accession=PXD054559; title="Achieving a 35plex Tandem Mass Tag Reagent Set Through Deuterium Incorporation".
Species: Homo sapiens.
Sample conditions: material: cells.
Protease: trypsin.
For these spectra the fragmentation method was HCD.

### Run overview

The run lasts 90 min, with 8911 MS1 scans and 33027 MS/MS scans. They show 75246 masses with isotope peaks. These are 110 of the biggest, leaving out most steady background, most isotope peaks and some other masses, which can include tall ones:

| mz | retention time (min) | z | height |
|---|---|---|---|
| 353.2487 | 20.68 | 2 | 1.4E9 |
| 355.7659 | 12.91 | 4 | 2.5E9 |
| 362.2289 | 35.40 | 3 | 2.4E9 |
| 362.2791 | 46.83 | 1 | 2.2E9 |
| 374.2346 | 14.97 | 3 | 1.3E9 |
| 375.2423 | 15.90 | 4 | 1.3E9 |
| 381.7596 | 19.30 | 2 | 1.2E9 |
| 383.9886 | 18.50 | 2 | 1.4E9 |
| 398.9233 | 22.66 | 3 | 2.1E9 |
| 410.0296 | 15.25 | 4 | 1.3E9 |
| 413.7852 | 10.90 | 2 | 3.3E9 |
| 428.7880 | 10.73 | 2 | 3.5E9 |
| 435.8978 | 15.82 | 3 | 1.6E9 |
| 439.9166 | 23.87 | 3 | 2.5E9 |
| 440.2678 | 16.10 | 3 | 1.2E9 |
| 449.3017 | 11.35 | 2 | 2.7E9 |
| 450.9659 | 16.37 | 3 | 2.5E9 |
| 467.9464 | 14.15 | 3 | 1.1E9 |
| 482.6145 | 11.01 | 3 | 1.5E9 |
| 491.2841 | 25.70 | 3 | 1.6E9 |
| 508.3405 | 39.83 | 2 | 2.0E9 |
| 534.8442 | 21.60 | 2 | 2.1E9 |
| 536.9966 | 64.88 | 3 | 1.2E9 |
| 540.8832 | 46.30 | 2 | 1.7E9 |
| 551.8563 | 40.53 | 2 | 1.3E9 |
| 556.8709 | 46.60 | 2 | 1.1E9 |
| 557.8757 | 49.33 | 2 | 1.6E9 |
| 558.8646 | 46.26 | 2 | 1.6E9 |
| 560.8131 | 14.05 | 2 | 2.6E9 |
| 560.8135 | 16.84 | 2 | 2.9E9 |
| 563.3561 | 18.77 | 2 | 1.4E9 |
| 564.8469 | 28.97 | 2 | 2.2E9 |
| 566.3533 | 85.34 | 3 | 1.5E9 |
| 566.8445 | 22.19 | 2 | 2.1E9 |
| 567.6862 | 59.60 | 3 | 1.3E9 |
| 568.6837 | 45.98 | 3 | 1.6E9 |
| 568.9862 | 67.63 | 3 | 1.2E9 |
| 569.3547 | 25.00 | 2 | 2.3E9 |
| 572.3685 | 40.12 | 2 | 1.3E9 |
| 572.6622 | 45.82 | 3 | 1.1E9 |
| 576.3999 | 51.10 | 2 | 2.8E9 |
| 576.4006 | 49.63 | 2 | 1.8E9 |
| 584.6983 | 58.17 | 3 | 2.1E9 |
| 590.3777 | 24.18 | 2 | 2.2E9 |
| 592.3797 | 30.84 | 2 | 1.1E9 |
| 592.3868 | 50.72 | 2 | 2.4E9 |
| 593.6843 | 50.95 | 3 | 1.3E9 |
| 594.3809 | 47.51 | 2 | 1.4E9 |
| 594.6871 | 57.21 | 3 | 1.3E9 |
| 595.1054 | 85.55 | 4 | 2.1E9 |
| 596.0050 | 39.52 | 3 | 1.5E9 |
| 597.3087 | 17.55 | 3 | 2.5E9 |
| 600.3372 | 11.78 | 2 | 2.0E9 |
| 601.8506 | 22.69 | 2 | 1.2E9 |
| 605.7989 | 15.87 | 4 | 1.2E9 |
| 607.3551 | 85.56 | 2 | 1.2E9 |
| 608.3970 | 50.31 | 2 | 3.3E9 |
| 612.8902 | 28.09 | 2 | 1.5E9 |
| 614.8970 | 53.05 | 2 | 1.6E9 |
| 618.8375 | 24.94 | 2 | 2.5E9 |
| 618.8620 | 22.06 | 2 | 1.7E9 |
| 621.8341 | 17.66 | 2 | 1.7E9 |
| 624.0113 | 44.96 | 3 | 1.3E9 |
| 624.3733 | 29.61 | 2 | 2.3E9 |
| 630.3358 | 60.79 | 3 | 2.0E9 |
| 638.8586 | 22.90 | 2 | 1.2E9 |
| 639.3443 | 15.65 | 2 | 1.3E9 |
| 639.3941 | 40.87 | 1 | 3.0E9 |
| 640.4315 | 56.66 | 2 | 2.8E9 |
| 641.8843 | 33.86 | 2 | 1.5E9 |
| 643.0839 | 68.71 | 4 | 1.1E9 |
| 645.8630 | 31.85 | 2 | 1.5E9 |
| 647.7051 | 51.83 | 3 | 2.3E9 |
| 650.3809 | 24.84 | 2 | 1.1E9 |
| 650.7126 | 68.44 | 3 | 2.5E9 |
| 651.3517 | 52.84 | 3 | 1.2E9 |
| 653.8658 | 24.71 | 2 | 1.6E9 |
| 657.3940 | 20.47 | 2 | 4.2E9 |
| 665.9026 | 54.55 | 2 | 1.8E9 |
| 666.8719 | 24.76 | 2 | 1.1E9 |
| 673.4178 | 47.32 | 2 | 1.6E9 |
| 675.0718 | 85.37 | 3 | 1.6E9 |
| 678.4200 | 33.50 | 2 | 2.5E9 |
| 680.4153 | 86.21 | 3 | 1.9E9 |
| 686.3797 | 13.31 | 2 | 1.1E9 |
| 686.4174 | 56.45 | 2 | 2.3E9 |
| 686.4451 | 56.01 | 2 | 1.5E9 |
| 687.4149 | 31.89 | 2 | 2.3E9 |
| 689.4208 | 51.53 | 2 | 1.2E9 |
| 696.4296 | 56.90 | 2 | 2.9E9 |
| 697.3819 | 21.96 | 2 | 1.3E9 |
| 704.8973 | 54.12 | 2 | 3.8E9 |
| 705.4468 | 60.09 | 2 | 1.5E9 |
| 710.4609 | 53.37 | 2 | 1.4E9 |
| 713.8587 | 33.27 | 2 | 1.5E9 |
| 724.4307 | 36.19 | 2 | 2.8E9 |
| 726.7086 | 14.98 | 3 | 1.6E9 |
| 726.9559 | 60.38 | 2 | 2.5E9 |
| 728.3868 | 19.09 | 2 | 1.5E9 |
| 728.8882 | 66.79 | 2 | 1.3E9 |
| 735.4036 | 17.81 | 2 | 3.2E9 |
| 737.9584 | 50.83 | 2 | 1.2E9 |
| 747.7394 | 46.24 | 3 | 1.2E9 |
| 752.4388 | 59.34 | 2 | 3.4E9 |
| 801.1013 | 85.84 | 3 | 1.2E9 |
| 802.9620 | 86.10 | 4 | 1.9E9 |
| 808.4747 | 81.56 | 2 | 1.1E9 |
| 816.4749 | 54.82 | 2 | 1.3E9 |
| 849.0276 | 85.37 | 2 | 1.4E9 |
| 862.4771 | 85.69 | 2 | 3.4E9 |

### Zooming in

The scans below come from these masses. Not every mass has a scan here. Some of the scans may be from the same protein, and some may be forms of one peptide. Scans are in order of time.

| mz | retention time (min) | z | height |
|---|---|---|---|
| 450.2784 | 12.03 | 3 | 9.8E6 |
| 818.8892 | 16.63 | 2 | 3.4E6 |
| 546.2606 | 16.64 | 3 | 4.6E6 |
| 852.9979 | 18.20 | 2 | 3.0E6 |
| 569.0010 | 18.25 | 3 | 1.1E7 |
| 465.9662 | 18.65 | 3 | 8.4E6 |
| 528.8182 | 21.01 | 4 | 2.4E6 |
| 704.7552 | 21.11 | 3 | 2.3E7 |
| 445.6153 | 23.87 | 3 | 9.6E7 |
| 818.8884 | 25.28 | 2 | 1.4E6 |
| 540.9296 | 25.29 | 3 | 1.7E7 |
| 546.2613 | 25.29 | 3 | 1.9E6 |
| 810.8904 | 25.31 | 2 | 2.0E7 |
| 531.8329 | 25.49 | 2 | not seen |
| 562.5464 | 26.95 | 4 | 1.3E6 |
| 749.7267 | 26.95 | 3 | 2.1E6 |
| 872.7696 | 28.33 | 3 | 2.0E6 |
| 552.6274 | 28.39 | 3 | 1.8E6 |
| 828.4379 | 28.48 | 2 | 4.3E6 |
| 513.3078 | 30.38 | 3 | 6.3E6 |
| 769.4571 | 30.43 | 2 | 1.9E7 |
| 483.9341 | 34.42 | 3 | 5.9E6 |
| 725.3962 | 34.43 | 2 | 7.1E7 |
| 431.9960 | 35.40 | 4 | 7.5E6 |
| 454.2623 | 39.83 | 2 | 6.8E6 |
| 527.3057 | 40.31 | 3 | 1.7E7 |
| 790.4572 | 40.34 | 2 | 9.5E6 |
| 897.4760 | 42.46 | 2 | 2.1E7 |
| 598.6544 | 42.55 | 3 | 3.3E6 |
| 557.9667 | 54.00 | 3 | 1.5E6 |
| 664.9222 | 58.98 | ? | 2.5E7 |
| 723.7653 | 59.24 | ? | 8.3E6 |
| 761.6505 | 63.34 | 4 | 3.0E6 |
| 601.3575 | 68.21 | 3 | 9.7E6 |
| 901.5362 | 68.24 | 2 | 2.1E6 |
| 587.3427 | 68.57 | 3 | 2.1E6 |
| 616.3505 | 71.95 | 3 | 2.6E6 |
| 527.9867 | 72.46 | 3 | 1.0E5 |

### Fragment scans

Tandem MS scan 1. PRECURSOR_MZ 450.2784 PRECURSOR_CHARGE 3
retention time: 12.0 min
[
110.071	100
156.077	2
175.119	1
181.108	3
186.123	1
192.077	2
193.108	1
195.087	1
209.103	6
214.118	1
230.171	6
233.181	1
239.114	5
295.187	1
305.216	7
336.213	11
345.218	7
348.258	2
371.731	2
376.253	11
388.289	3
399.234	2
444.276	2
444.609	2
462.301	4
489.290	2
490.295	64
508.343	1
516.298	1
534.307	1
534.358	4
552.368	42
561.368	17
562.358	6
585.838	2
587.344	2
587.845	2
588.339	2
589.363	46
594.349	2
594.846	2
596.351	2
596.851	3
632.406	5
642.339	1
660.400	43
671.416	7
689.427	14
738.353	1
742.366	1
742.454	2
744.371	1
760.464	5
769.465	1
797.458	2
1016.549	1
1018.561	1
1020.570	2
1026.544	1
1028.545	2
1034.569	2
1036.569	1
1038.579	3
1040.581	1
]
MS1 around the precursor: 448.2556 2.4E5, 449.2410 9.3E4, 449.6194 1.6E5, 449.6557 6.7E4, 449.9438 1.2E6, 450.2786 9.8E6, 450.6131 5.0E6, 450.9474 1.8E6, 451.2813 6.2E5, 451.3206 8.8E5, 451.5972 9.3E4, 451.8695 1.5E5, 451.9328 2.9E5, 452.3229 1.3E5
What each peak is:
110.071: immonium H
181.108: int AH-CO
186.123: int NV-CO
209.103: int AH
214.118: int NV
239.114: int HT
305.216: tag ion
336.213: y3-H2O 2+
345.218: y3 2+
348.258: a1
371.731: y4-H2O 2+
376.253: b1
399.234: b5 2+
444.276: prec-H2O 3+
444.609: prec-H2O 3+ isotope
462.301: a2
490.295: b2
534.358: y2-H2O
552.368: y2
561.368: a3
589.363: b3
632.406: a4
660.400: b4
671.416: y3-H2O
689.427: y3
742.454: y4-H2O
760.464: y4
769.465: a5
797.458: b5
Suggested sequence: [TMTpro]-ANVAHTK[TMTpro]
Est. probability: 0.99
Source protein: Ubiquitin carboxyl-terminal hydrolase 9X (USP9X, Q93008)

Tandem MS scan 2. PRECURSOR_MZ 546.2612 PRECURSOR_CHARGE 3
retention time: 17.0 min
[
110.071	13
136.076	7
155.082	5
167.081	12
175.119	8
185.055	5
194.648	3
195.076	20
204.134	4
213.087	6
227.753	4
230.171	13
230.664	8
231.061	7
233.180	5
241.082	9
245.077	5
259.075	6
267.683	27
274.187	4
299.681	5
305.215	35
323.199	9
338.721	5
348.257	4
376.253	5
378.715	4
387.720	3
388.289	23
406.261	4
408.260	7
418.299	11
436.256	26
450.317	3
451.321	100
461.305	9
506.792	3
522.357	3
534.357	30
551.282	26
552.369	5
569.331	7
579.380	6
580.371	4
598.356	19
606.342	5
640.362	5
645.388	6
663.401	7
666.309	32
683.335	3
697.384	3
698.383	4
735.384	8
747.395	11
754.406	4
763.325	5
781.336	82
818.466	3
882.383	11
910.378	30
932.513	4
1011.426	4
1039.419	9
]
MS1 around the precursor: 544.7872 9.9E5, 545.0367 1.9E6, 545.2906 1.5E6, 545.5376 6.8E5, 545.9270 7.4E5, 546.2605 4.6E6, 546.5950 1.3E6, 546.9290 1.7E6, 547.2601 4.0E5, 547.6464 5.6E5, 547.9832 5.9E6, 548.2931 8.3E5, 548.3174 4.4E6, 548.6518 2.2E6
What each peak is:
231.061: int DD
245.077: int DE
267.683: y2-CH4SO 2+
299.681: y2 2+
305.215: tag ion
408.260: a1
436.256: b1
451.321: y1
534.357: y2-CH4SO
551.282: b2
598.356: y2
663.401: y3-CH4SO
666.309: b3
763.325: b4-H2O
781.336: b4
882.383: a5
910.378: b5
1011.426: a6
1039.419: b6
Suggested sequence: [TMTpro]-MDDDEEM[Oxidation]K[TMTpro]
Est. probability: 0.99
Source protein: Ubiquitin carboxyl-terminal hydrolase 9X (USP9X, Q93008) (or a close relative)

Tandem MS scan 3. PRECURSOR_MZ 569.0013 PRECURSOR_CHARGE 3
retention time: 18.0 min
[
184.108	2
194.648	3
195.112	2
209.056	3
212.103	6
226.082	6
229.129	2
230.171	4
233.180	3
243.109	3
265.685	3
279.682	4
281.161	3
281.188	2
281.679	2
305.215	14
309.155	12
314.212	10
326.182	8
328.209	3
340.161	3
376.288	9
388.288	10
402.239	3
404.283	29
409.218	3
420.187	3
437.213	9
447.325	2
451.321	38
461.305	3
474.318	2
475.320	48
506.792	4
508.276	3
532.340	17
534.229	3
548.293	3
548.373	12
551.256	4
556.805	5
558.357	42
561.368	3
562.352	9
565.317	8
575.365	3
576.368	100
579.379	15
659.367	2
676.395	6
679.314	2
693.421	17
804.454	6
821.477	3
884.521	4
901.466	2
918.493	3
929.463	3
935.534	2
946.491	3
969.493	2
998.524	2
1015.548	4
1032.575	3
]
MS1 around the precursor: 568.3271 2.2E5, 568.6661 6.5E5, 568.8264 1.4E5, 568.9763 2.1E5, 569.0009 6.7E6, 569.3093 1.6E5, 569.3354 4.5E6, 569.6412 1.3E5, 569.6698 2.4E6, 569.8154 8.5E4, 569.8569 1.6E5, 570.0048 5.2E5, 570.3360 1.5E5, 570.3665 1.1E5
What each peak is:
184.108: int PN-CO
195.112: int PP
212.103: int PN
243.109: int NQ
281.679: y2-NH3 2+
305.215: tag ion
309.155: int PPN
340.161: int PNQ
376.288: a1
404.283: b1
437.213: int PPNQ
447.325: a2
451.321: y1
475.320: b2
508.276: y6-NH3 2+
548.373: a3
551.256: int PPNQN
556.805: y7-NH3 2+
558.357: b3-H2O
561.368: y2-H2O
562.352: y2-NH3
565.317: y7 2+
576.368: b3
579.379: y2
676.395: y3-NH3
679.314: int PPNQNQ
693.421: y3
804.454: y4-NH3
821.477: y4
884.521: b6
918.493: y5-NH3
1015.548: y6-NH3
1032.575: y6
Suggested sequence: [TMTpro]-VATPPNQNQK[TMTpro]
Est. probability: 0.99
Source protein: Transmembrane protein 214 (TMEM214, Q6NUQ4)

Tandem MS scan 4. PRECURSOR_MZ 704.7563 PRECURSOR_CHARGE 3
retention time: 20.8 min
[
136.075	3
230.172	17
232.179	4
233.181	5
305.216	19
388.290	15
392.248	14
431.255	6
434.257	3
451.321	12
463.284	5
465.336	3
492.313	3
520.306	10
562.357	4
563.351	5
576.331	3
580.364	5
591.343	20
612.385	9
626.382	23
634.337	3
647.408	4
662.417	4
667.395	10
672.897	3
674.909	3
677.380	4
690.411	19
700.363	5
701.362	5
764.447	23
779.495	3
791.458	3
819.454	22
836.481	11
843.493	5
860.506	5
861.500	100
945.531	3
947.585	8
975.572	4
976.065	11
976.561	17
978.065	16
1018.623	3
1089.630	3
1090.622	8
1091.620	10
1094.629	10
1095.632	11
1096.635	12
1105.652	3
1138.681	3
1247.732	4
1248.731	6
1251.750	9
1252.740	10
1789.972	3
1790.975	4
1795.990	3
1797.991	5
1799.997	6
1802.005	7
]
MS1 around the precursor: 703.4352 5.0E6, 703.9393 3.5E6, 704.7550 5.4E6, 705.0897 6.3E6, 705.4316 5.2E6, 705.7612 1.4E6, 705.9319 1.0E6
What each peak is:
305.216: tag ion
392.248: b1
431.255: y5 2+
451.321: y1
492.313: a2
520.306: b2
562.357: y2-H2O
563.351: a3
580.364: y2
591.343: b3
626.382: b6 2+
647.408: y6 2+
662.417: a4
667.395: y3
674.909: b7 2+
690.411: b4
764.447: y4
791.458: a5
819.454: b5
843.493: y5-H2O
861.500: y5
1251.750: b6
Suggested sequence: [TMTpro]-SQAVEK[TMTpro]PPSEK[TMTpro]
Est. probability: 0.99
Source protein: Centromere protein V (CENPV, Q7Z7K6)

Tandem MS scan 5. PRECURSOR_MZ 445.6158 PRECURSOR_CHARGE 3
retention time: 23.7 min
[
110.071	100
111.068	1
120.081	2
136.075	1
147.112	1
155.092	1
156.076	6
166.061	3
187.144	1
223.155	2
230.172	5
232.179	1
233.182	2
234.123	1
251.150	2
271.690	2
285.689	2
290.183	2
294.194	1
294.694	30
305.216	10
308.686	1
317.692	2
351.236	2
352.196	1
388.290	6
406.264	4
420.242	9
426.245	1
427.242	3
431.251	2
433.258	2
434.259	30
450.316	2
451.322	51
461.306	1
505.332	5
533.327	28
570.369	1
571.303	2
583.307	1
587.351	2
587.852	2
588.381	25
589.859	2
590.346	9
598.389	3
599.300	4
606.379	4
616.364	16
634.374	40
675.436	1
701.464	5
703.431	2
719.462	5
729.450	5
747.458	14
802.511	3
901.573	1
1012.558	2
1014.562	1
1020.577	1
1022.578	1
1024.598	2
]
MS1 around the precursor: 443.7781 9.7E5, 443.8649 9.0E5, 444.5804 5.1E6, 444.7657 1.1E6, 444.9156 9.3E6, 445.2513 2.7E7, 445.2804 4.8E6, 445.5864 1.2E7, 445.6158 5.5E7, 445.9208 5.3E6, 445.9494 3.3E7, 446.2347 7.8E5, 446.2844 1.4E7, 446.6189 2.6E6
What each peak is: no assignments
Suggested sequence: no peptide assigned

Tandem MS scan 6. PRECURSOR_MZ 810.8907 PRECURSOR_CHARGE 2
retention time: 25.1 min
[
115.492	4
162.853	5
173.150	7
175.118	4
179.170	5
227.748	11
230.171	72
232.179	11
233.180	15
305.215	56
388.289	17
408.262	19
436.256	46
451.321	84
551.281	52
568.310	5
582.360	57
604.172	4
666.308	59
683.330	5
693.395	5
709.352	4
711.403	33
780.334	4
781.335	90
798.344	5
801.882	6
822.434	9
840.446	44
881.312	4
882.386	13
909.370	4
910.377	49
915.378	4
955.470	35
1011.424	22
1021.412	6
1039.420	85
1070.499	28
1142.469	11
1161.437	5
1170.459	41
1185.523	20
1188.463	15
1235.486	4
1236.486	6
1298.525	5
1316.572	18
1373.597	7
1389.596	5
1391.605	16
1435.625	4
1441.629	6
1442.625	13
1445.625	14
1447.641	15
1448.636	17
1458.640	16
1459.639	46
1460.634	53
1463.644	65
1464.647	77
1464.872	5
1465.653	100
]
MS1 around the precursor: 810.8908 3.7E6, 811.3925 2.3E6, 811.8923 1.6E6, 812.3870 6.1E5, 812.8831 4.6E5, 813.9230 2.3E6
Compared with scan 2, the neutral mass is about 15.99 Da lighter. Recurring here: scan 2's b1, b2, b3, b4, b5, b6 and y1. Moved by the same mass: scan 2's y2 to 582.360.
What each peak is:
305.215: tag ion
408.262: a1
436.256: b1
451.321: y1
551.281: b2
582.360: y2
666.308: b3
693.395: y3-H2O
711.403: y3
781.335: b4
801.882: prec-H2O 2+
822.434: y4-H2O
840.446: y4
882.386: a5
910.377: b5
955.470: y5
1011.424: a6
1021.412: b6-H2O
1039.420: b6
1070.499: y6
1142.469: a7
1170.459: b7
1185.523: y7
Suggested sequence: [TMTpro]-MDDDEEMK[TMTpro]
Est. probability: 0.99
Source protein: Ubiquitin carboxyl-terminal hydrolase 9X (USP9X, Q93008) (or a close relative)

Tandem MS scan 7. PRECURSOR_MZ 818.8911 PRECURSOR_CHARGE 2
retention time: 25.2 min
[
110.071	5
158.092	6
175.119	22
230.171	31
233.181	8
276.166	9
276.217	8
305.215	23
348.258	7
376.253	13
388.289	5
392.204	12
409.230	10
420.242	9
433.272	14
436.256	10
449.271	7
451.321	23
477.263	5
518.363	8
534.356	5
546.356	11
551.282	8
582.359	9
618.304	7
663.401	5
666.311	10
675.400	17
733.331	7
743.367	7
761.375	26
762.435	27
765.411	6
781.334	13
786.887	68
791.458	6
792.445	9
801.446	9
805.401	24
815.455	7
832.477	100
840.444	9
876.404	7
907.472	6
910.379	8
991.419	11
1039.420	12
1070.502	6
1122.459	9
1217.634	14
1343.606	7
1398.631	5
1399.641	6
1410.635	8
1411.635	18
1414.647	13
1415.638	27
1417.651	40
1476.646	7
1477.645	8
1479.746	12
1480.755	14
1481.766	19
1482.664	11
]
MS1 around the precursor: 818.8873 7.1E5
The same neutral mass as scan 2, in a different charge state, but 8 min later. The peaks in common include scan 2's b1, b2, b3, b4, b5, b6 and y1.
What each peak is:
305.215: tag ion
436.256: b1
451.321: y1
534.356: y2-CH4SO
551.282: b2
663.401: y3-CH4SO
666.311: b3
781.334: b4
786.887: prec-CH4SO 2+
792.445: y4-CH4SO
907.472: y5-CH4SO
910.379: b5
1039.420: b6
1122.459: b7-CH4SO
Suggested sequence: [TMTpro]-MDDDEEM[Oxidation]K[TMTpro]
Est. probability: 0.90
Source protein: Ubiquitin carboxyl-terminal hydrolase 9X (USP9X, Q93008) (or a close relative)

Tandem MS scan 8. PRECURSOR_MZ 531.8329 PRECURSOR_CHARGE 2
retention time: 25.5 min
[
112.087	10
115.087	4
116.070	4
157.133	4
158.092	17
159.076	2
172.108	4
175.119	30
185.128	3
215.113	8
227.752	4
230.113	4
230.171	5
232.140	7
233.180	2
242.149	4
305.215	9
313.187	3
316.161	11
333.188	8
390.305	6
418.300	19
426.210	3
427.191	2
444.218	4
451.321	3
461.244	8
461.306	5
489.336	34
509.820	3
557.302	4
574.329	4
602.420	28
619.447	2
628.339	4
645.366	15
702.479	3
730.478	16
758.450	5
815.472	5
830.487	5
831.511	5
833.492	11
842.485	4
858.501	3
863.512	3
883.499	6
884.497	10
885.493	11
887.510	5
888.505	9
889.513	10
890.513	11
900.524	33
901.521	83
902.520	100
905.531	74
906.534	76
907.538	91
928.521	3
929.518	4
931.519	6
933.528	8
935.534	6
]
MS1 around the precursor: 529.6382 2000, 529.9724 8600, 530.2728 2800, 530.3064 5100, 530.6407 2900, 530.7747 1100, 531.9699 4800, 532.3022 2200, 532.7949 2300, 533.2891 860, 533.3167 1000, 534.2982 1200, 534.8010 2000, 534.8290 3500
What each peak is:
112.087: immonium R-NH3
158.092: y1-NH3
175.119: y1
215.113: y2-NH3
232.140: y2
305.215: tag ion
313.187: int ALQ
316.161: y3-NH3
333.188: y3
390.305: a1
418.300: b1
444.218: y4-NH3
461.244: y4
489.336: b2
557.302: y5-NH3
574.329: y5
602.420: b3
628.339: y6-NH3
645.366: y6
702.479: a4
730.478: b4
Suggested sequence: [TMTpro]-LALQTGR
Est. probability: 0.99
Source protein: ATP-dependent RNA helicase DDX25 (DDX25, Q9UHL0) (or a close relative)

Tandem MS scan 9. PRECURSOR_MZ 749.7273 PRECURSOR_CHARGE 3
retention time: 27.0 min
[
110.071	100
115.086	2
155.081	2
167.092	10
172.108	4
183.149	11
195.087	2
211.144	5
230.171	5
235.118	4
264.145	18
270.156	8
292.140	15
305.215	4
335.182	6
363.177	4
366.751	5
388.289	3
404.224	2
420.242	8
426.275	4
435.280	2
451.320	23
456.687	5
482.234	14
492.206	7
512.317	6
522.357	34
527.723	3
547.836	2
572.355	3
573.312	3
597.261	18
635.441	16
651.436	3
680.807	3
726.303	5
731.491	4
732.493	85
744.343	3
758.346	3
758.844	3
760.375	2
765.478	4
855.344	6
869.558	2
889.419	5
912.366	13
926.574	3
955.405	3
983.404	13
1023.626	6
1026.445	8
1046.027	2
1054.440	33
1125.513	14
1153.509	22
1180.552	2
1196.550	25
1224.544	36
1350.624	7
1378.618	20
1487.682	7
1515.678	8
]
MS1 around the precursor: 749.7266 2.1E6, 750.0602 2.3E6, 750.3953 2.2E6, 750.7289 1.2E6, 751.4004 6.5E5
What each peak is:
110.071: immonium H
155.081: int PG
167.092: int GH-CO
183.149: int PL-CO
195.087: int GH
211.144: int PL
235.118: int HP
270.156: b2
292.140: int PGH
305.215: tag ion
363.177: int APGH
366.751: y4 2+
435.280: y5 2+
451.320: y1
456.687: b8 2+
482.234: b4
492.206: b9 2+
512.317: y7 2+
522.357: y2
527.723: b10 2+
547.836: y8 2+
573.312: int PGHPLA
597.261: b5
635.441: y3
680.807: b14-H2O 2+
726.303: b6
732.493: y4
758.346: b15 2+
758.844: b15 2+ isotope
855.344: b7
869.558: y5
912.366: b8
926.574: y6
955.405: a9
983.404: b9
1023.626: y7
1026.445: a10
1054.440: b10
1125.513: a11
1153.509: b11
1196.550: a12
1224.544: b12
1350.624: a14
1378.618: b14
1487.682: a15
1515.678: b15
Suggested sequence: [Acetyl]-ARPDDEEGAAVAPGHPLAK[TMTpro]
Est. probability: 0.99
Source protein: Choline/ethanolamine transporter FLVCR1 (FLVCR1, Q9Y5Y0)

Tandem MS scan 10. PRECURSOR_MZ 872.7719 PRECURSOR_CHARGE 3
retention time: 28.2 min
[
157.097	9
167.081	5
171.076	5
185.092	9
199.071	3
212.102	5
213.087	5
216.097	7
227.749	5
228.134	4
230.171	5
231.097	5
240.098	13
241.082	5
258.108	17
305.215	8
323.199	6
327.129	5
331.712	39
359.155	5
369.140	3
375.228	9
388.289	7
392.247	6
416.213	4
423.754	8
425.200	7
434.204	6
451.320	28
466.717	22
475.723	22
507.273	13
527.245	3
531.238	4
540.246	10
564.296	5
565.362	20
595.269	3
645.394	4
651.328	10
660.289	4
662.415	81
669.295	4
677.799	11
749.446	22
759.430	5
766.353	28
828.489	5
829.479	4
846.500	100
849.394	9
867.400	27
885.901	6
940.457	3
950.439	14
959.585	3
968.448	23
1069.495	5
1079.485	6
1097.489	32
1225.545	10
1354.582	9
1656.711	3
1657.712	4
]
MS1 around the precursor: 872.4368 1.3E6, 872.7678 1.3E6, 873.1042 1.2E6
What each peak is: no assignments
Suggested sequence: none found

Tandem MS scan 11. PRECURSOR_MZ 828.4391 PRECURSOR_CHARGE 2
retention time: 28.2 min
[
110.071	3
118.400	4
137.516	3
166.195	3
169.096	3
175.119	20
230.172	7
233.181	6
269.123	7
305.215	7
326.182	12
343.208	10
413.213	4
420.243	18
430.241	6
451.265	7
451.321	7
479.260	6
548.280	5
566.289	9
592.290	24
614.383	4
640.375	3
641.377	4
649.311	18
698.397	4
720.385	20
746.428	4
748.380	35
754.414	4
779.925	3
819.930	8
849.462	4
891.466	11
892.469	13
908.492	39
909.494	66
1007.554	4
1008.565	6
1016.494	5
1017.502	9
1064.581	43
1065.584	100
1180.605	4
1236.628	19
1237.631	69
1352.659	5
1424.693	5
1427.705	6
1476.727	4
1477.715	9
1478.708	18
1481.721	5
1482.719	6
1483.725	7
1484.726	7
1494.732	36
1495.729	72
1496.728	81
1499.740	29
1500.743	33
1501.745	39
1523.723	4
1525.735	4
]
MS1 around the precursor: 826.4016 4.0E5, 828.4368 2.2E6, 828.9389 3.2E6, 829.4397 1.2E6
What each peak is:
175.119: y1
269.123: int PGGG
305.215: tag ion
326.182: y3-NH3
343.208: y3
413.213: y4-NH3
420.243: b1
430.241: y4
479.260: int PGGGPL
592.290: b3
640.375: y6
649.311: b4
720.385: a5
748.380: b5
754.414: y8
819.930: prec-NH3 2+
891.466: y10-NH3
892.469: y10-NH3 isotope
908.492: y10
1007.554: y11
1016.494: b9
1064.581: y12
1236.628: y14
Suggested sequence: [TMTpro]-DGDGVPGGGPLSPAR
Est. probability: 0.99
Source protein: Rho guanine nucleotide exchange factor 1 (ARHGEF1, Q92888)

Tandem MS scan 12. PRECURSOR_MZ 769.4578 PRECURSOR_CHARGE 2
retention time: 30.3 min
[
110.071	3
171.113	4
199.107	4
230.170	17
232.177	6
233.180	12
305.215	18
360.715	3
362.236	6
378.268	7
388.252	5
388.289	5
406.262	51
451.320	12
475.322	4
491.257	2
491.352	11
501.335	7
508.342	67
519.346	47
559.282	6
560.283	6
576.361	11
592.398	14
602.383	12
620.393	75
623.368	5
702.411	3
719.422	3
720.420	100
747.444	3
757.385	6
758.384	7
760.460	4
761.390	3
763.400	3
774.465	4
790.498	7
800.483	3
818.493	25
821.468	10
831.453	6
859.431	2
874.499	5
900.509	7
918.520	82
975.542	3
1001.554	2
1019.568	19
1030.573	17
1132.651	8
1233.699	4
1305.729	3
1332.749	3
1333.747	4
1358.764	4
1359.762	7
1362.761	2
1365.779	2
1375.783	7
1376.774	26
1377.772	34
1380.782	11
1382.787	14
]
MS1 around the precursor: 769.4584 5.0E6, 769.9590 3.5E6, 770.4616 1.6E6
What each peak is:
171.113: int TP-CO
199.107: int TP
305.215: tag ion
360.715: y4 2+
378.268: a1
406.262: b1
451.320: y1
491.352: a2
501.335: b2-H2O
508.342: y2
519.346: b2
592.398: a3
602.383: b3-H2O
620.393: b3
623.368: y3
702.411: y4-H2O
720.420: y4
790.498: a5
800.483: b5-H2O
818.493: b5
821.468: y5
900.509: y6-H2O
918.520: y6
1001.554: y7-H2O
1019.568: y7
1030.573: b7
1132.651: y8
Suggested sequence: [TMTpro]-TLTPTPDGK[TMTpro]
Est. probability: 0.99
Source protein: Rho guanine nucleotide exchange factor 1 (ARHGEF1, Q92888)

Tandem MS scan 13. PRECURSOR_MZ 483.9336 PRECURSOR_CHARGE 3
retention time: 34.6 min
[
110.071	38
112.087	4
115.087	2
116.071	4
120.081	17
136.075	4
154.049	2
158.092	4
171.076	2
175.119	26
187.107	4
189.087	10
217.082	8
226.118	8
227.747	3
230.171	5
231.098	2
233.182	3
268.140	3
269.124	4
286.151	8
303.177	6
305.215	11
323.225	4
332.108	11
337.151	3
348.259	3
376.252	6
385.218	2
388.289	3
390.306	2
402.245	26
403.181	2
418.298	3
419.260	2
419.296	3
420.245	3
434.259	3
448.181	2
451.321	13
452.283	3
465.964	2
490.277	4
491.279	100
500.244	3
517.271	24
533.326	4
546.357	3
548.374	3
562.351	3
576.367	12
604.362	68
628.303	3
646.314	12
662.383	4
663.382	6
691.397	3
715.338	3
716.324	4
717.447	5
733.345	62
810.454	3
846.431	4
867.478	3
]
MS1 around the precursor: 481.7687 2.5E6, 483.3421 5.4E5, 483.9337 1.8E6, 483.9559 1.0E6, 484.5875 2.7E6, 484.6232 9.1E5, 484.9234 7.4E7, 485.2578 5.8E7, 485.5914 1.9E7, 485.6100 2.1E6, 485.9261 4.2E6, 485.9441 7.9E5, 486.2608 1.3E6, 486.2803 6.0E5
What each peak is:
112.087: immonium R-NH3
158.092: y1-NH3
175.119: y1
189.087: int SE-CO
217.082: int SE
286.151: y2-NH3
303.177: y2
305.215: tag ion
332.108: int SED
348.259: a1
376.252: b1
385.218: y3-NH3
402.245: y3
491.279: b2
500.244: y4-NH3
517.271: y4
576.367: a3
604.362: b3
628.303: y5-H2O
646.314: y5
715.338: y6-H2O
716.324: y6-NH3
717.447: b4
733.345: y6
846.431: y7
Suggested sequence: [TMTpro]-ADLISEDVQR
Est. probability: 0.99
Source protein: Rho guanine nucleotide exchange factor 1 (ARHGEF1, Q92888)

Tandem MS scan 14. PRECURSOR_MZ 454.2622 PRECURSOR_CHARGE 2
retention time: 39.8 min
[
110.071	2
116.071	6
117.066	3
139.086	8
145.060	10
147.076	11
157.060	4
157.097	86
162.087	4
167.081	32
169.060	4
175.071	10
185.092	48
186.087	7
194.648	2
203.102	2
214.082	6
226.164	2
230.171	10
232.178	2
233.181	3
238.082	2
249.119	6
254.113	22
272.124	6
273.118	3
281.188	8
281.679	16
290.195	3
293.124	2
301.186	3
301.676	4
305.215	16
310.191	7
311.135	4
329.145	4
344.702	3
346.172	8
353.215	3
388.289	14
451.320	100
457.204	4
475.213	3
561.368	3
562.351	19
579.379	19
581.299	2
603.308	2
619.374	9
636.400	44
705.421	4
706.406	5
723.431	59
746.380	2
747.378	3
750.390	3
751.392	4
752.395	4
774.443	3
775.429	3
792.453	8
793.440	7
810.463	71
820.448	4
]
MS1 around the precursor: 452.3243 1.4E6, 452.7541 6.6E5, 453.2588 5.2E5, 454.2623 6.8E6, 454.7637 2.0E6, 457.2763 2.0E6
What each peak is: no assignments
Suggested sequence: none found

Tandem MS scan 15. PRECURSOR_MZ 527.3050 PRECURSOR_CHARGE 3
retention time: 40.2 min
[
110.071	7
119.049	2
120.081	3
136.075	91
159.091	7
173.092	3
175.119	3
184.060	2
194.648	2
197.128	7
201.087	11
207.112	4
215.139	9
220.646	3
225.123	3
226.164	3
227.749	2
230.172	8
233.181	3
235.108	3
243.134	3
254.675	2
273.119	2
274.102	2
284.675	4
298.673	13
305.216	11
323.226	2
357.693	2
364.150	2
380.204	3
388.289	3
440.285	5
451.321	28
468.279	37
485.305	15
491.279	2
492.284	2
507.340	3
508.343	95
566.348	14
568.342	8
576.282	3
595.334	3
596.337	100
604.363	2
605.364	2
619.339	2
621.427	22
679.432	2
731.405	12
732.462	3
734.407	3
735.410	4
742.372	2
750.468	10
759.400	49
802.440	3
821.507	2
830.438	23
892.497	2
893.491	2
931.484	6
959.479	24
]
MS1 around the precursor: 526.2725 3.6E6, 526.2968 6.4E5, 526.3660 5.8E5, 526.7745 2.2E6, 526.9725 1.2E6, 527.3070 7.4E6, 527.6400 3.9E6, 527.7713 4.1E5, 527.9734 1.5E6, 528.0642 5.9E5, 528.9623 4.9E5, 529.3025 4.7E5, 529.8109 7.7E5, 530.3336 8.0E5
What each peak is:
136.075: immonium Y
173.092: int AE-CO
201.087: int AE
207.112: int YA-CO
215.139: int EL-CO
225.123: int EL-H2O
226.164: y1 2+
235.108: int YA
243.134: int EL
254.675: y2 2+
305.216: tag ion
364.150: int YAE
440.285: a1
451.321: y1
468.279: b1
508.343: y2
568.342: a2
596.337: b2
621.427: y3
731.405: a3
732.462: y4-H2O
742.372: b3-NH3
750.468: y4
759.400: b3
802.440: a4
821.507: y5
830.438: b4
931.484: a5
959.479: b5
Suggested sequence: [TMTpro]-YQYAELGK[TMTpro]
Est. probability: 0.99
Source protein: Ubiquitin carboxyl-terminal hydrolase 9X (USP9X, Q93008) (or a close relative)

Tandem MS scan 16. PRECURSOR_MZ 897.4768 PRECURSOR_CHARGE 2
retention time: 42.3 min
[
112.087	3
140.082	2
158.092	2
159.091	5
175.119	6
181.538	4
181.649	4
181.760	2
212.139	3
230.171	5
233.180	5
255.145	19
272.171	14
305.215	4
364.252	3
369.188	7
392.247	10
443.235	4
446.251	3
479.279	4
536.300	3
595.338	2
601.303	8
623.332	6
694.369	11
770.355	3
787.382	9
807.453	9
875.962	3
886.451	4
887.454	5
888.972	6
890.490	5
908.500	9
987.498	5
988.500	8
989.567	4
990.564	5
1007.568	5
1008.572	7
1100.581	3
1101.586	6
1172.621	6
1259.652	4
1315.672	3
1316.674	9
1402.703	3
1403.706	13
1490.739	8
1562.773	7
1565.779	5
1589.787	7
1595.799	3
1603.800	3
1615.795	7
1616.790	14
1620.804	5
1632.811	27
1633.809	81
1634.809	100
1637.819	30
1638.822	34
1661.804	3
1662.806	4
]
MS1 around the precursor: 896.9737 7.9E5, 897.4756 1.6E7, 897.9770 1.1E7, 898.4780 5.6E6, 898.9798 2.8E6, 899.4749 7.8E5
What each peak is:
112.087: immonium R-NH3
158.092: y1-NH3
159.091: immonium W
175.119: y1
255.145: y2-NH3
272.171: y2
305.215: tag ion
364.252: a1
369.188: y3-NH3
392.247: b1
443.235: y4
479.279: b2
536.300: b3
595.338: a4
601.303: y6
623.332: b4
694.369: b5
770.355: y7-NH3
787.382: y7
807.453: b6
886.451: y8
890.490: b7-H2O
908.500: b7
987.498: y9
1007.568: b8
1008.572: b8 isotope
1100.581: y10
1315.672: y13
1402.703: y14
Suggested sequence: [TMTpro]-SSGSALTVWGTGNPR
Est. probability: 0.99
Source protein: GDP-L-fucose synthase (GFUS, Q13630)

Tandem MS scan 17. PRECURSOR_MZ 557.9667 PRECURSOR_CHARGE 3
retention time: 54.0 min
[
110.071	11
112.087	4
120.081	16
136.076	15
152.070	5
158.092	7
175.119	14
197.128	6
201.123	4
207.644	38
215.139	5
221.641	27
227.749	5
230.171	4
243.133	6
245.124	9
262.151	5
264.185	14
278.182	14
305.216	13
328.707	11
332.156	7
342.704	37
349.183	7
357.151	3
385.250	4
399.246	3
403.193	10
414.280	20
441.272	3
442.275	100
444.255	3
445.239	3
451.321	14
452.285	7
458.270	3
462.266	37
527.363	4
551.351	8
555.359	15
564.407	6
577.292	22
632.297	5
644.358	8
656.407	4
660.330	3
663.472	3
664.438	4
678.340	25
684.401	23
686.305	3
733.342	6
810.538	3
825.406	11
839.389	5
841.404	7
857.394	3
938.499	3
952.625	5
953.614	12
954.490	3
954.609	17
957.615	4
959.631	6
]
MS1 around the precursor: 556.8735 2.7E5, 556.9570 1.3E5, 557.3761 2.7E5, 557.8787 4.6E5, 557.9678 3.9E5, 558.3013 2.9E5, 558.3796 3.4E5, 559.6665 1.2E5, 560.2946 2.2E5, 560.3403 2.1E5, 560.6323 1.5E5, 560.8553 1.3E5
What each peak is: no assignments
Suggested sequence: no reliable match

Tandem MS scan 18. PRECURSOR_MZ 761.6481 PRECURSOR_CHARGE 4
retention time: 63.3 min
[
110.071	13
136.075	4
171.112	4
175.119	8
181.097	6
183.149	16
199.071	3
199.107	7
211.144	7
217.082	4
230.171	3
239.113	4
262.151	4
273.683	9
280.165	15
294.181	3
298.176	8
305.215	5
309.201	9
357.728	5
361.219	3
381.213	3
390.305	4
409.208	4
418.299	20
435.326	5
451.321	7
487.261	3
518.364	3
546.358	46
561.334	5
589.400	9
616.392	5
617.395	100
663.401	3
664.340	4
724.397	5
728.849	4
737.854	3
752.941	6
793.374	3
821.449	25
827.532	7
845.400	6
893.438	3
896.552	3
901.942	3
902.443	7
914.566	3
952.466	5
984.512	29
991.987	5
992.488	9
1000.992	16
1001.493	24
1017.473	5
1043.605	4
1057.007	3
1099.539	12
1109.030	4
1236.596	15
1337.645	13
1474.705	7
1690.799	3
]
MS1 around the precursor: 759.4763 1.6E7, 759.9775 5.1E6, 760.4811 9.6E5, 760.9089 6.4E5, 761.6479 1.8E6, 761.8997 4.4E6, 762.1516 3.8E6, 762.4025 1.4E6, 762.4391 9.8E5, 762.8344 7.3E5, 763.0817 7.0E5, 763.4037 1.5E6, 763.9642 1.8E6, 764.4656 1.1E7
What each peak is:
110.071: immonium H
136.075: immonium Y
171.112: int PT-CO
175.119: y1
181.097: int PT-H2O
183.149: int PL-CO
199.071: int SE-H2O
199.107: int PT
211.144: int PL
217.082: int SE
239.113: int HT
262.151: y2
280.165: int PLS-H2O
298.176: int PLS
305.215: tag ion
361.219: y3
390.305: a1
418.299: b1
518.364: a2
546.358: b2
561.334: y5
589.400: a3
617.395: b3
664.340: int PTLSQH
724.397: y6
728.849: y12-H2O 2+
737.854: y12 2+
793.374: y13-NH3 2+
821.449: y7
827.532: b5
845.400: y14 2+
893.438: y15-NH3 2+
896.552: b6-H2O
901.942: y15 2+
902.443: y15 2+ isotope
914.566: b6
952.466: y16 2+
984.512: y8
991.987: y17-H2O 2+
992.488: y17-NH3 2+
1000.992: y17 2+
1001.493: y17 2+ isotope
1043.605: b7
1057.007: y18-NH3 2+
1099.539: y9
1109.030: y19 2+
1236.596: y10
1337.645: y11
1474.705: y12
Suggested sequence: [TMTpro]-LQAPLSEPTLSQHTHDYPYSLVSR
Est. probability: 0.99
Source protein: Transmembrane protein 214 (TMEM214, Q6NUQ4)

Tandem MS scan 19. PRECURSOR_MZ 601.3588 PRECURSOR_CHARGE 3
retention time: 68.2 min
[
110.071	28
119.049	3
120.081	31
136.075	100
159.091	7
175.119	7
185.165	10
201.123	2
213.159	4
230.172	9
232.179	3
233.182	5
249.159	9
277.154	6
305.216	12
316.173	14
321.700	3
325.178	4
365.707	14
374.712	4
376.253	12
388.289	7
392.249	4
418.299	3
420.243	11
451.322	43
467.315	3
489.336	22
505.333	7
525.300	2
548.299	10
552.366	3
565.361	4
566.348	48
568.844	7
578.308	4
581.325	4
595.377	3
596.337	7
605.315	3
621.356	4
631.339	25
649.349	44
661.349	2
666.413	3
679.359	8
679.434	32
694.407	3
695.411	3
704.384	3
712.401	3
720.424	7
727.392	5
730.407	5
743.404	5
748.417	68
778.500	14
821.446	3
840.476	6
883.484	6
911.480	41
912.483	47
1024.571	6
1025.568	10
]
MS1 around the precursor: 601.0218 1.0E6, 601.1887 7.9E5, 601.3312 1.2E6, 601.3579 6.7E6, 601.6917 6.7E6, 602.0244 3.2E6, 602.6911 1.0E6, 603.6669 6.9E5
What each peak is:
136.075: immonium Y
185.165: int IV-CO
201.123: int TV
213.159: int IV
249.159: int YI-CO
277.154: int YI
305.216: tag ion
392.249: a1
420.243: b1
451.322: y1
548.299: b2
566.348: y2
568.844: y7-NH3 2+
621.356: a3
631.339: b3-H2O
649.349: b3
679.434: y3
720.424: a4
730.407: b4-H2O
748.417: b4
778.500: y4
883.484: a5
911.480: b5
912.483: b5 isotope
1024.571: b6
Suggested sequence: [TMTpro]-DQTVYIVLDK[TMTpro]
Est. probability: 0.99
Source protein: Origin recognition complex subunit 5 (ORC5, O43913)

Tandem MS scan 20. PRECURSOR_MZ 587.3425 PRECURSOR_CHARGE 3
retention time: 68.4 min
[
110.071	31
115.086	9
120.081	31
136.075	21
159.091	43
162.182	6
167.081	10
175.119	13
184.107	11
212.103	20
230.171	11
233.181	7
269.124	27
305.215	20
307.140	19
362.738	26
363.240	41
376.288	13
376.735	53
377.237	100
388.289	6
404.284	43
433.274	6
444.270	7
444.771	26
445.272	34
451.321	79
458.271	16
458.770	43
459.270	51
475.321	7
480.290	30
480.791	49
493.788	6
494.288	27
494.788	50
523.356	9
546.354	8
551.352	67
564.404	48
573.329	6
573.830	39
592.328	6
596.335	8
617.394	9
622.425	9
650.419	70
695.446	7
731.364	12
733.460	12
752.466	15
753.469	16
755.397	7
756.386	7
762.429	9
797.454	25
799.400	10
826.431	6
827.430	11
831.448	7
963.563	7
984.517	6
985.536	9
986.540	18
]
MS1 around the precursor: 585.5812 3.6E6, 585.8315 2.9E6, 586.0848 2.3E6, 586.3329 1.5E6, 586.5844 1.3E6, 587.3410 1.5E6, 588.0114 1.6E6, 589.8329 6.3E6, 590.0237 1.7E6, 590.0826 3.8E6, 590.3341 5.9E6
What each peak is:
120.081: immonium F
269.124: int PNG
305.215: tag ion
376.288: a1
376.735: y4 2+
404.284: b1
451.321: y1
523.356: a2
551.352: b2
564.404: y2
622.425: a3
650.419: b3
695.446: y3
733.460: b4-CH4SO
752.466: y4
797.454: b4
963.563: y6
Suggested sequence: [TMTpro]-VFVM[Oxidation]PNGMLK[TMTpro]
Est. probability: 0.99
Source protein: Proteasome activator complex subunit 3 (PSME3, P61289)

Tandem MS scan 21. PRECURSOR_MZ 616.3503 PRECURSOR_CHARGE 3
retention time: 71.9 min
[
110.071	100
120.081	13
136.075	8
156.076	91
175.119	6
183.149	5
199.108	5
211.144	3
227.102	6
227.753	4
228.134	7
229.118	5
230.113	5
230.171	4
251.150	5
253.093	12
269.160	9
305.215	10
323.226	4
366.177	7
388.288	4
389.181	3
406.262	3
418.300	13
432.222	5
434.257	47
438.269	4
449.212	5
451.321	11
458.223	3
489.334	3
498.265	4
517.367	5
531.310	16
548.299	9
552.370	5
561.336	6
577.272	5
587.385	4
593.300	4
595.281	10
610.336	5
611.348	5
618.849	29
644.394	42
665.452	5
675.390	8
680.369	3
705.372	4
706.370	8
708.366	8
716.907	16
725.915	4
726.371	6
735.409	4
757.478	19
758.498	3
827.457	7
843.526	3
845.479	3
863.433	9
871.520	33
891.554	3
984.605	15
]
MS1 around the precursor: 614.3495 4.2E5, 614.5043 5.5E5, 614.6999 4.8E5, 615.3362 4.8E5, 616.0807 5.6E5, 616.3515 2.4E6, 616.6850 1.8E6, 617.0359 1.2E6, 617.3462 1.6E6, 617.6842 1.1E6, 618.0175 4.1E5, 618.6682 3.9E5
What each peak is:
110.071: immonium H
156.076: y1
183.149: int PI-CO
211.144: int PI
228.134: int LN
229.118: int DL
230.113: int TQ
251.150: y2-H2O
253.093: int HD
269.160: y2
305.215: tag ion
366.177: int IHD
406.262: a1
432.222: y7 2+
434.257: b1
438.269: int PILN
458.223: int DLTQ
498.265: y4
531.310: b2
561.336: b7 2+
611.348: y5
618.849: b8 2+
644.394: b3
675.390: b9 2+
708.366: y6-H2O
716.907: b10-H2O 2+
725.915: b10 2+
726.371: y6
757.478: b4
843.526: a5
863.433: y7
871.520: b5
984.605: b6
Suggested sequence: [TMTpro]-EPILNIHDLTQIH
Est. probability: 0.99
Source protein: Proteasome activator complex subunit 3 (PSME3, P61289)

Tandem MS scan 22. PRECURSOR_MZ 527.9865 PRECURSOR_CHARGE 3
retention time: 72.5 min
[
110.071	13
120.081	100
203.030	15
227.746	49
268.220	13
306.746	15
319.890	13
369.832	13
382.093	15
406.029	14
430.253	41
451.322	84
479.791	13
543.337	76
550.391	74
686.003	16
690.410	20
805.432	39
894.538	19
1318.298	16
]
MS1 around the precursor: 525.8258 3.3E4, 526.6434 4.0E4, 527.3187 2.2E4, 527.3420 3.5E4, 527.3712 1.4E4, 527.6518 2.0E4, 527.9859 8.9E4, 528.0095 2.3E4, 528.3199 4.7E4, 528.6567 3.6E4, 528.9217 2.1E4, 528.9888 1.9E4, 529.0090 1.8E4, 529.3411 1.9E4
What each peak is: no assignments
Suggested sequence: not identified

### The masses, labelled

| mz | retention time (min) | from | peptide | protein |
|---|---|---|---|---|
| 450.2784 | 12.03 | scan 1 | [TMTpro]-ANVAHTK[TMTpro] | USP9X |
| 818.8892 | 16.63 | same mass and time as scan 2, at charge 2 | [TMTpro]-MDDDEEM[Oxidation]K[TMTpro] | USP9X (or a close relative) |
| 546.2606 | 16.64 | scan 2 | [TMTpro]-MDDDEEM[Oxidation]K[TMTpro] | USP9X (or a close relative) |
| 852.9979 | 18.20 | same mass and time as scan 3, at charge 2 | [TMTpro]-VATPPNQNQK[TMTpro] | TMEM214 |
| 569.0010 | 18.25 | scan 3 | [TMTpro]-VATPPNQNQK[TMTpro] | TMEM214 |
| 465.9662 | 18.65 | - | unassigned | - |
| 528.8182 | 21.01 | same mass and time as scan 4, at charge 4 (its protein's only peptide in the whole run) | [TMTpro]-SQAVEK[TMTpro]PPSEK[TMTpro] | CENPV (rests on one peptide) |
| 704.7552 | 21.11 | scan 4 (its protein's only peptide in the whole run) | [TMTpro]-SQAVEK[TMTpro]PPSEK[TMTpro] | CENPV (rests on one peptide) |
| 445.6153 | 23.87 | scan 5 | unassigned | - |
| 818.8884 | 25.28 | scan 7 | [TMTpro]-MDDDEEM[Oxidation]K[TMTpro] | USP9X (or a close relative) |
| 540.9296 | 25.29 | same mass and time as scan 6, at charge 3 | [TMTpro]-MDDDEEMK[TMTpro] | USP9X (or a close relative) |
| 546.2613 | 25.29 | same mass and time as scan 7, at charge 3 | [TMTpro]-MDDDEEM[Oxidation]K[TMTpro] | USP9X (or a close relative) |
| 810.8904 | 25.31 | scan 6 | [TMTpro]-MDDDEEMK[TMTpro] | USP9X (or a close relative) |
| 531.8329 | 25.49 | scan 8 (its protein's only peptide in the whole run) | [TMTpro]-LALQTGR | DDX25 (or a close relative) (rests on one peptide) |
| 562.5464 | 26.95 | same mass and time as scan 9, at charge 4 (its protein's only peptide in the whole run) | [Acetyl]-ARPDDEEGAAVAPGHPLAK[TMTpro] | FLVCR1 (rests on one peptide) |
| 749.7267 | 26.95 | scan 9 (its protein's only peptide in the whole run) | [Acetyl]-ARPDDEEGAAVAPGHPLAK[TMTpro] | FLVCR1 (rests on one peptide) |
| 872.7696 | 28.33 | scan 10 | unassigned | - |
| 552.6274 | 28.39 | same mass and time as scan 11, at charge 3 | [TMTpro]-DGDGVPGGGPLSPAR | ARHGEF1 |
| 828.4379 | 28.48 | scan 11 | [TMTpro]-DGDGVPGGGPLSPAR | ARHGEF1 |
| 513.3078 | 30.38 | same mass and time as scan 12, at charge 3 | [TMTpro]-TLTPTPDGK[TMTpro] | ARHGEF1 |
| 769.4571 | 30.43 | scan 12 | [TMTpro]-TLTPTPDGK[TMTpro] | ARHGEF1 |
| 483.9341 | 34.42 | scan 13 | [TMTpro]-ADLISEDVQR | ARHGEF1 |
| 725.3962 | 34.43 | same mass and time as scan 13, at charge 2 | [TMTpro]-ADLISEDVQR | ARHGEF1 |
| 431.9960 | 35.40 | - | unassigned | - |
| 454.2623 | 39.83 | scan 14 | unassigned | - |
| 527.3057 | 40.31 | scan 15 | [TMTpro]-YQYAELGK[TMTpro] | USP9X (or a close relative) |
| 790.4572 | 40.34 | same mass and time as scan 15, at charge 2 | [TMTpro]-YQYAELGK[TMTpro] | USP9X (or a close relative) |
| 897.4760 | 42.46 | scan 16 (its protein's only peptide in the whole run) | [TMTpro]-SSGSALTVWGTGNPR | GFUS (rests on one peptide) |
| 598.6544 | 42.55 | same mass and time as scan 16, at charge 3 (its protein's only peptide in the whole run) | [TMTpro]-SSGSALTVWGTGNPR | GFUS (rests on one peptide) |
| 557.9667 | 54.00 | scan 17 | unassigned | - |
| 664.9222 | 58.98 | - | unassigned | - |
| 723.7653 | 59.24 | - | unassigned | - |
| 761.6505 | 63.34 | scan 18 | [TMTpro]-LQAPLSEPTLSQHTHDYPYSLVSR | TMEM214 |
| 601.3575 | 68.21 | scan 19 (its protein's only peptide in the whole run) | [TMTpro]-DQTVYIVLDK[TMTpro] | ORC5 (rests on one peptide) |
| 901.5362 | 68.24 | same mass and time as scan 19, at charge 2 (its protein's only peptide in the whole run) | [TMTpro]-DQTVYIVLDK[TMTpro] | ORC5 (rests on one peptide) |
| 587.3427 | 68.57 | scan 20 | [TMTpro]-VFVM[Oxidation]PNGMLK[TMTpro] | PSME3 |
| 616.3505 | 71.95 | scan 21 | [TMTpro]-EPILNIHDLTQIH | PSME3 |
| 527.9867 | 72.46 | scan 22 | unassigned | - |

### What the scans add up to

- Scans 1, 2, 6, 7 and 15: 3 peptides of Ubiquitin carboxyl-terminal hydrolase 9X (USP9X, Q93008). These scans cover residues 925-931, 1910-1917 and 2220-2227 of its 2554 residues. 2 of the peptides could also come from a close relative.
- Scans 3 and 18: 2 peptides of Transmembrane protein 214 (TMEM214, Q6NUQ4). These scans cover residues 95-104 and 153-176 of its 689 residues.
- Scans 11, 12 and 13: 3 peptides of Rho guanine nucleotide exchange factor 1 (ARHGEF1, Q92888). These scans cover residues 127-136, 693-701 and 852-866 of its 912 residues.
- Scans 20 and 21: 2 peptides of Proteasome activator complex subunit 3 (PSME3, P61289). These scans cover residues 47-59 and 101-110 of its 254 residues.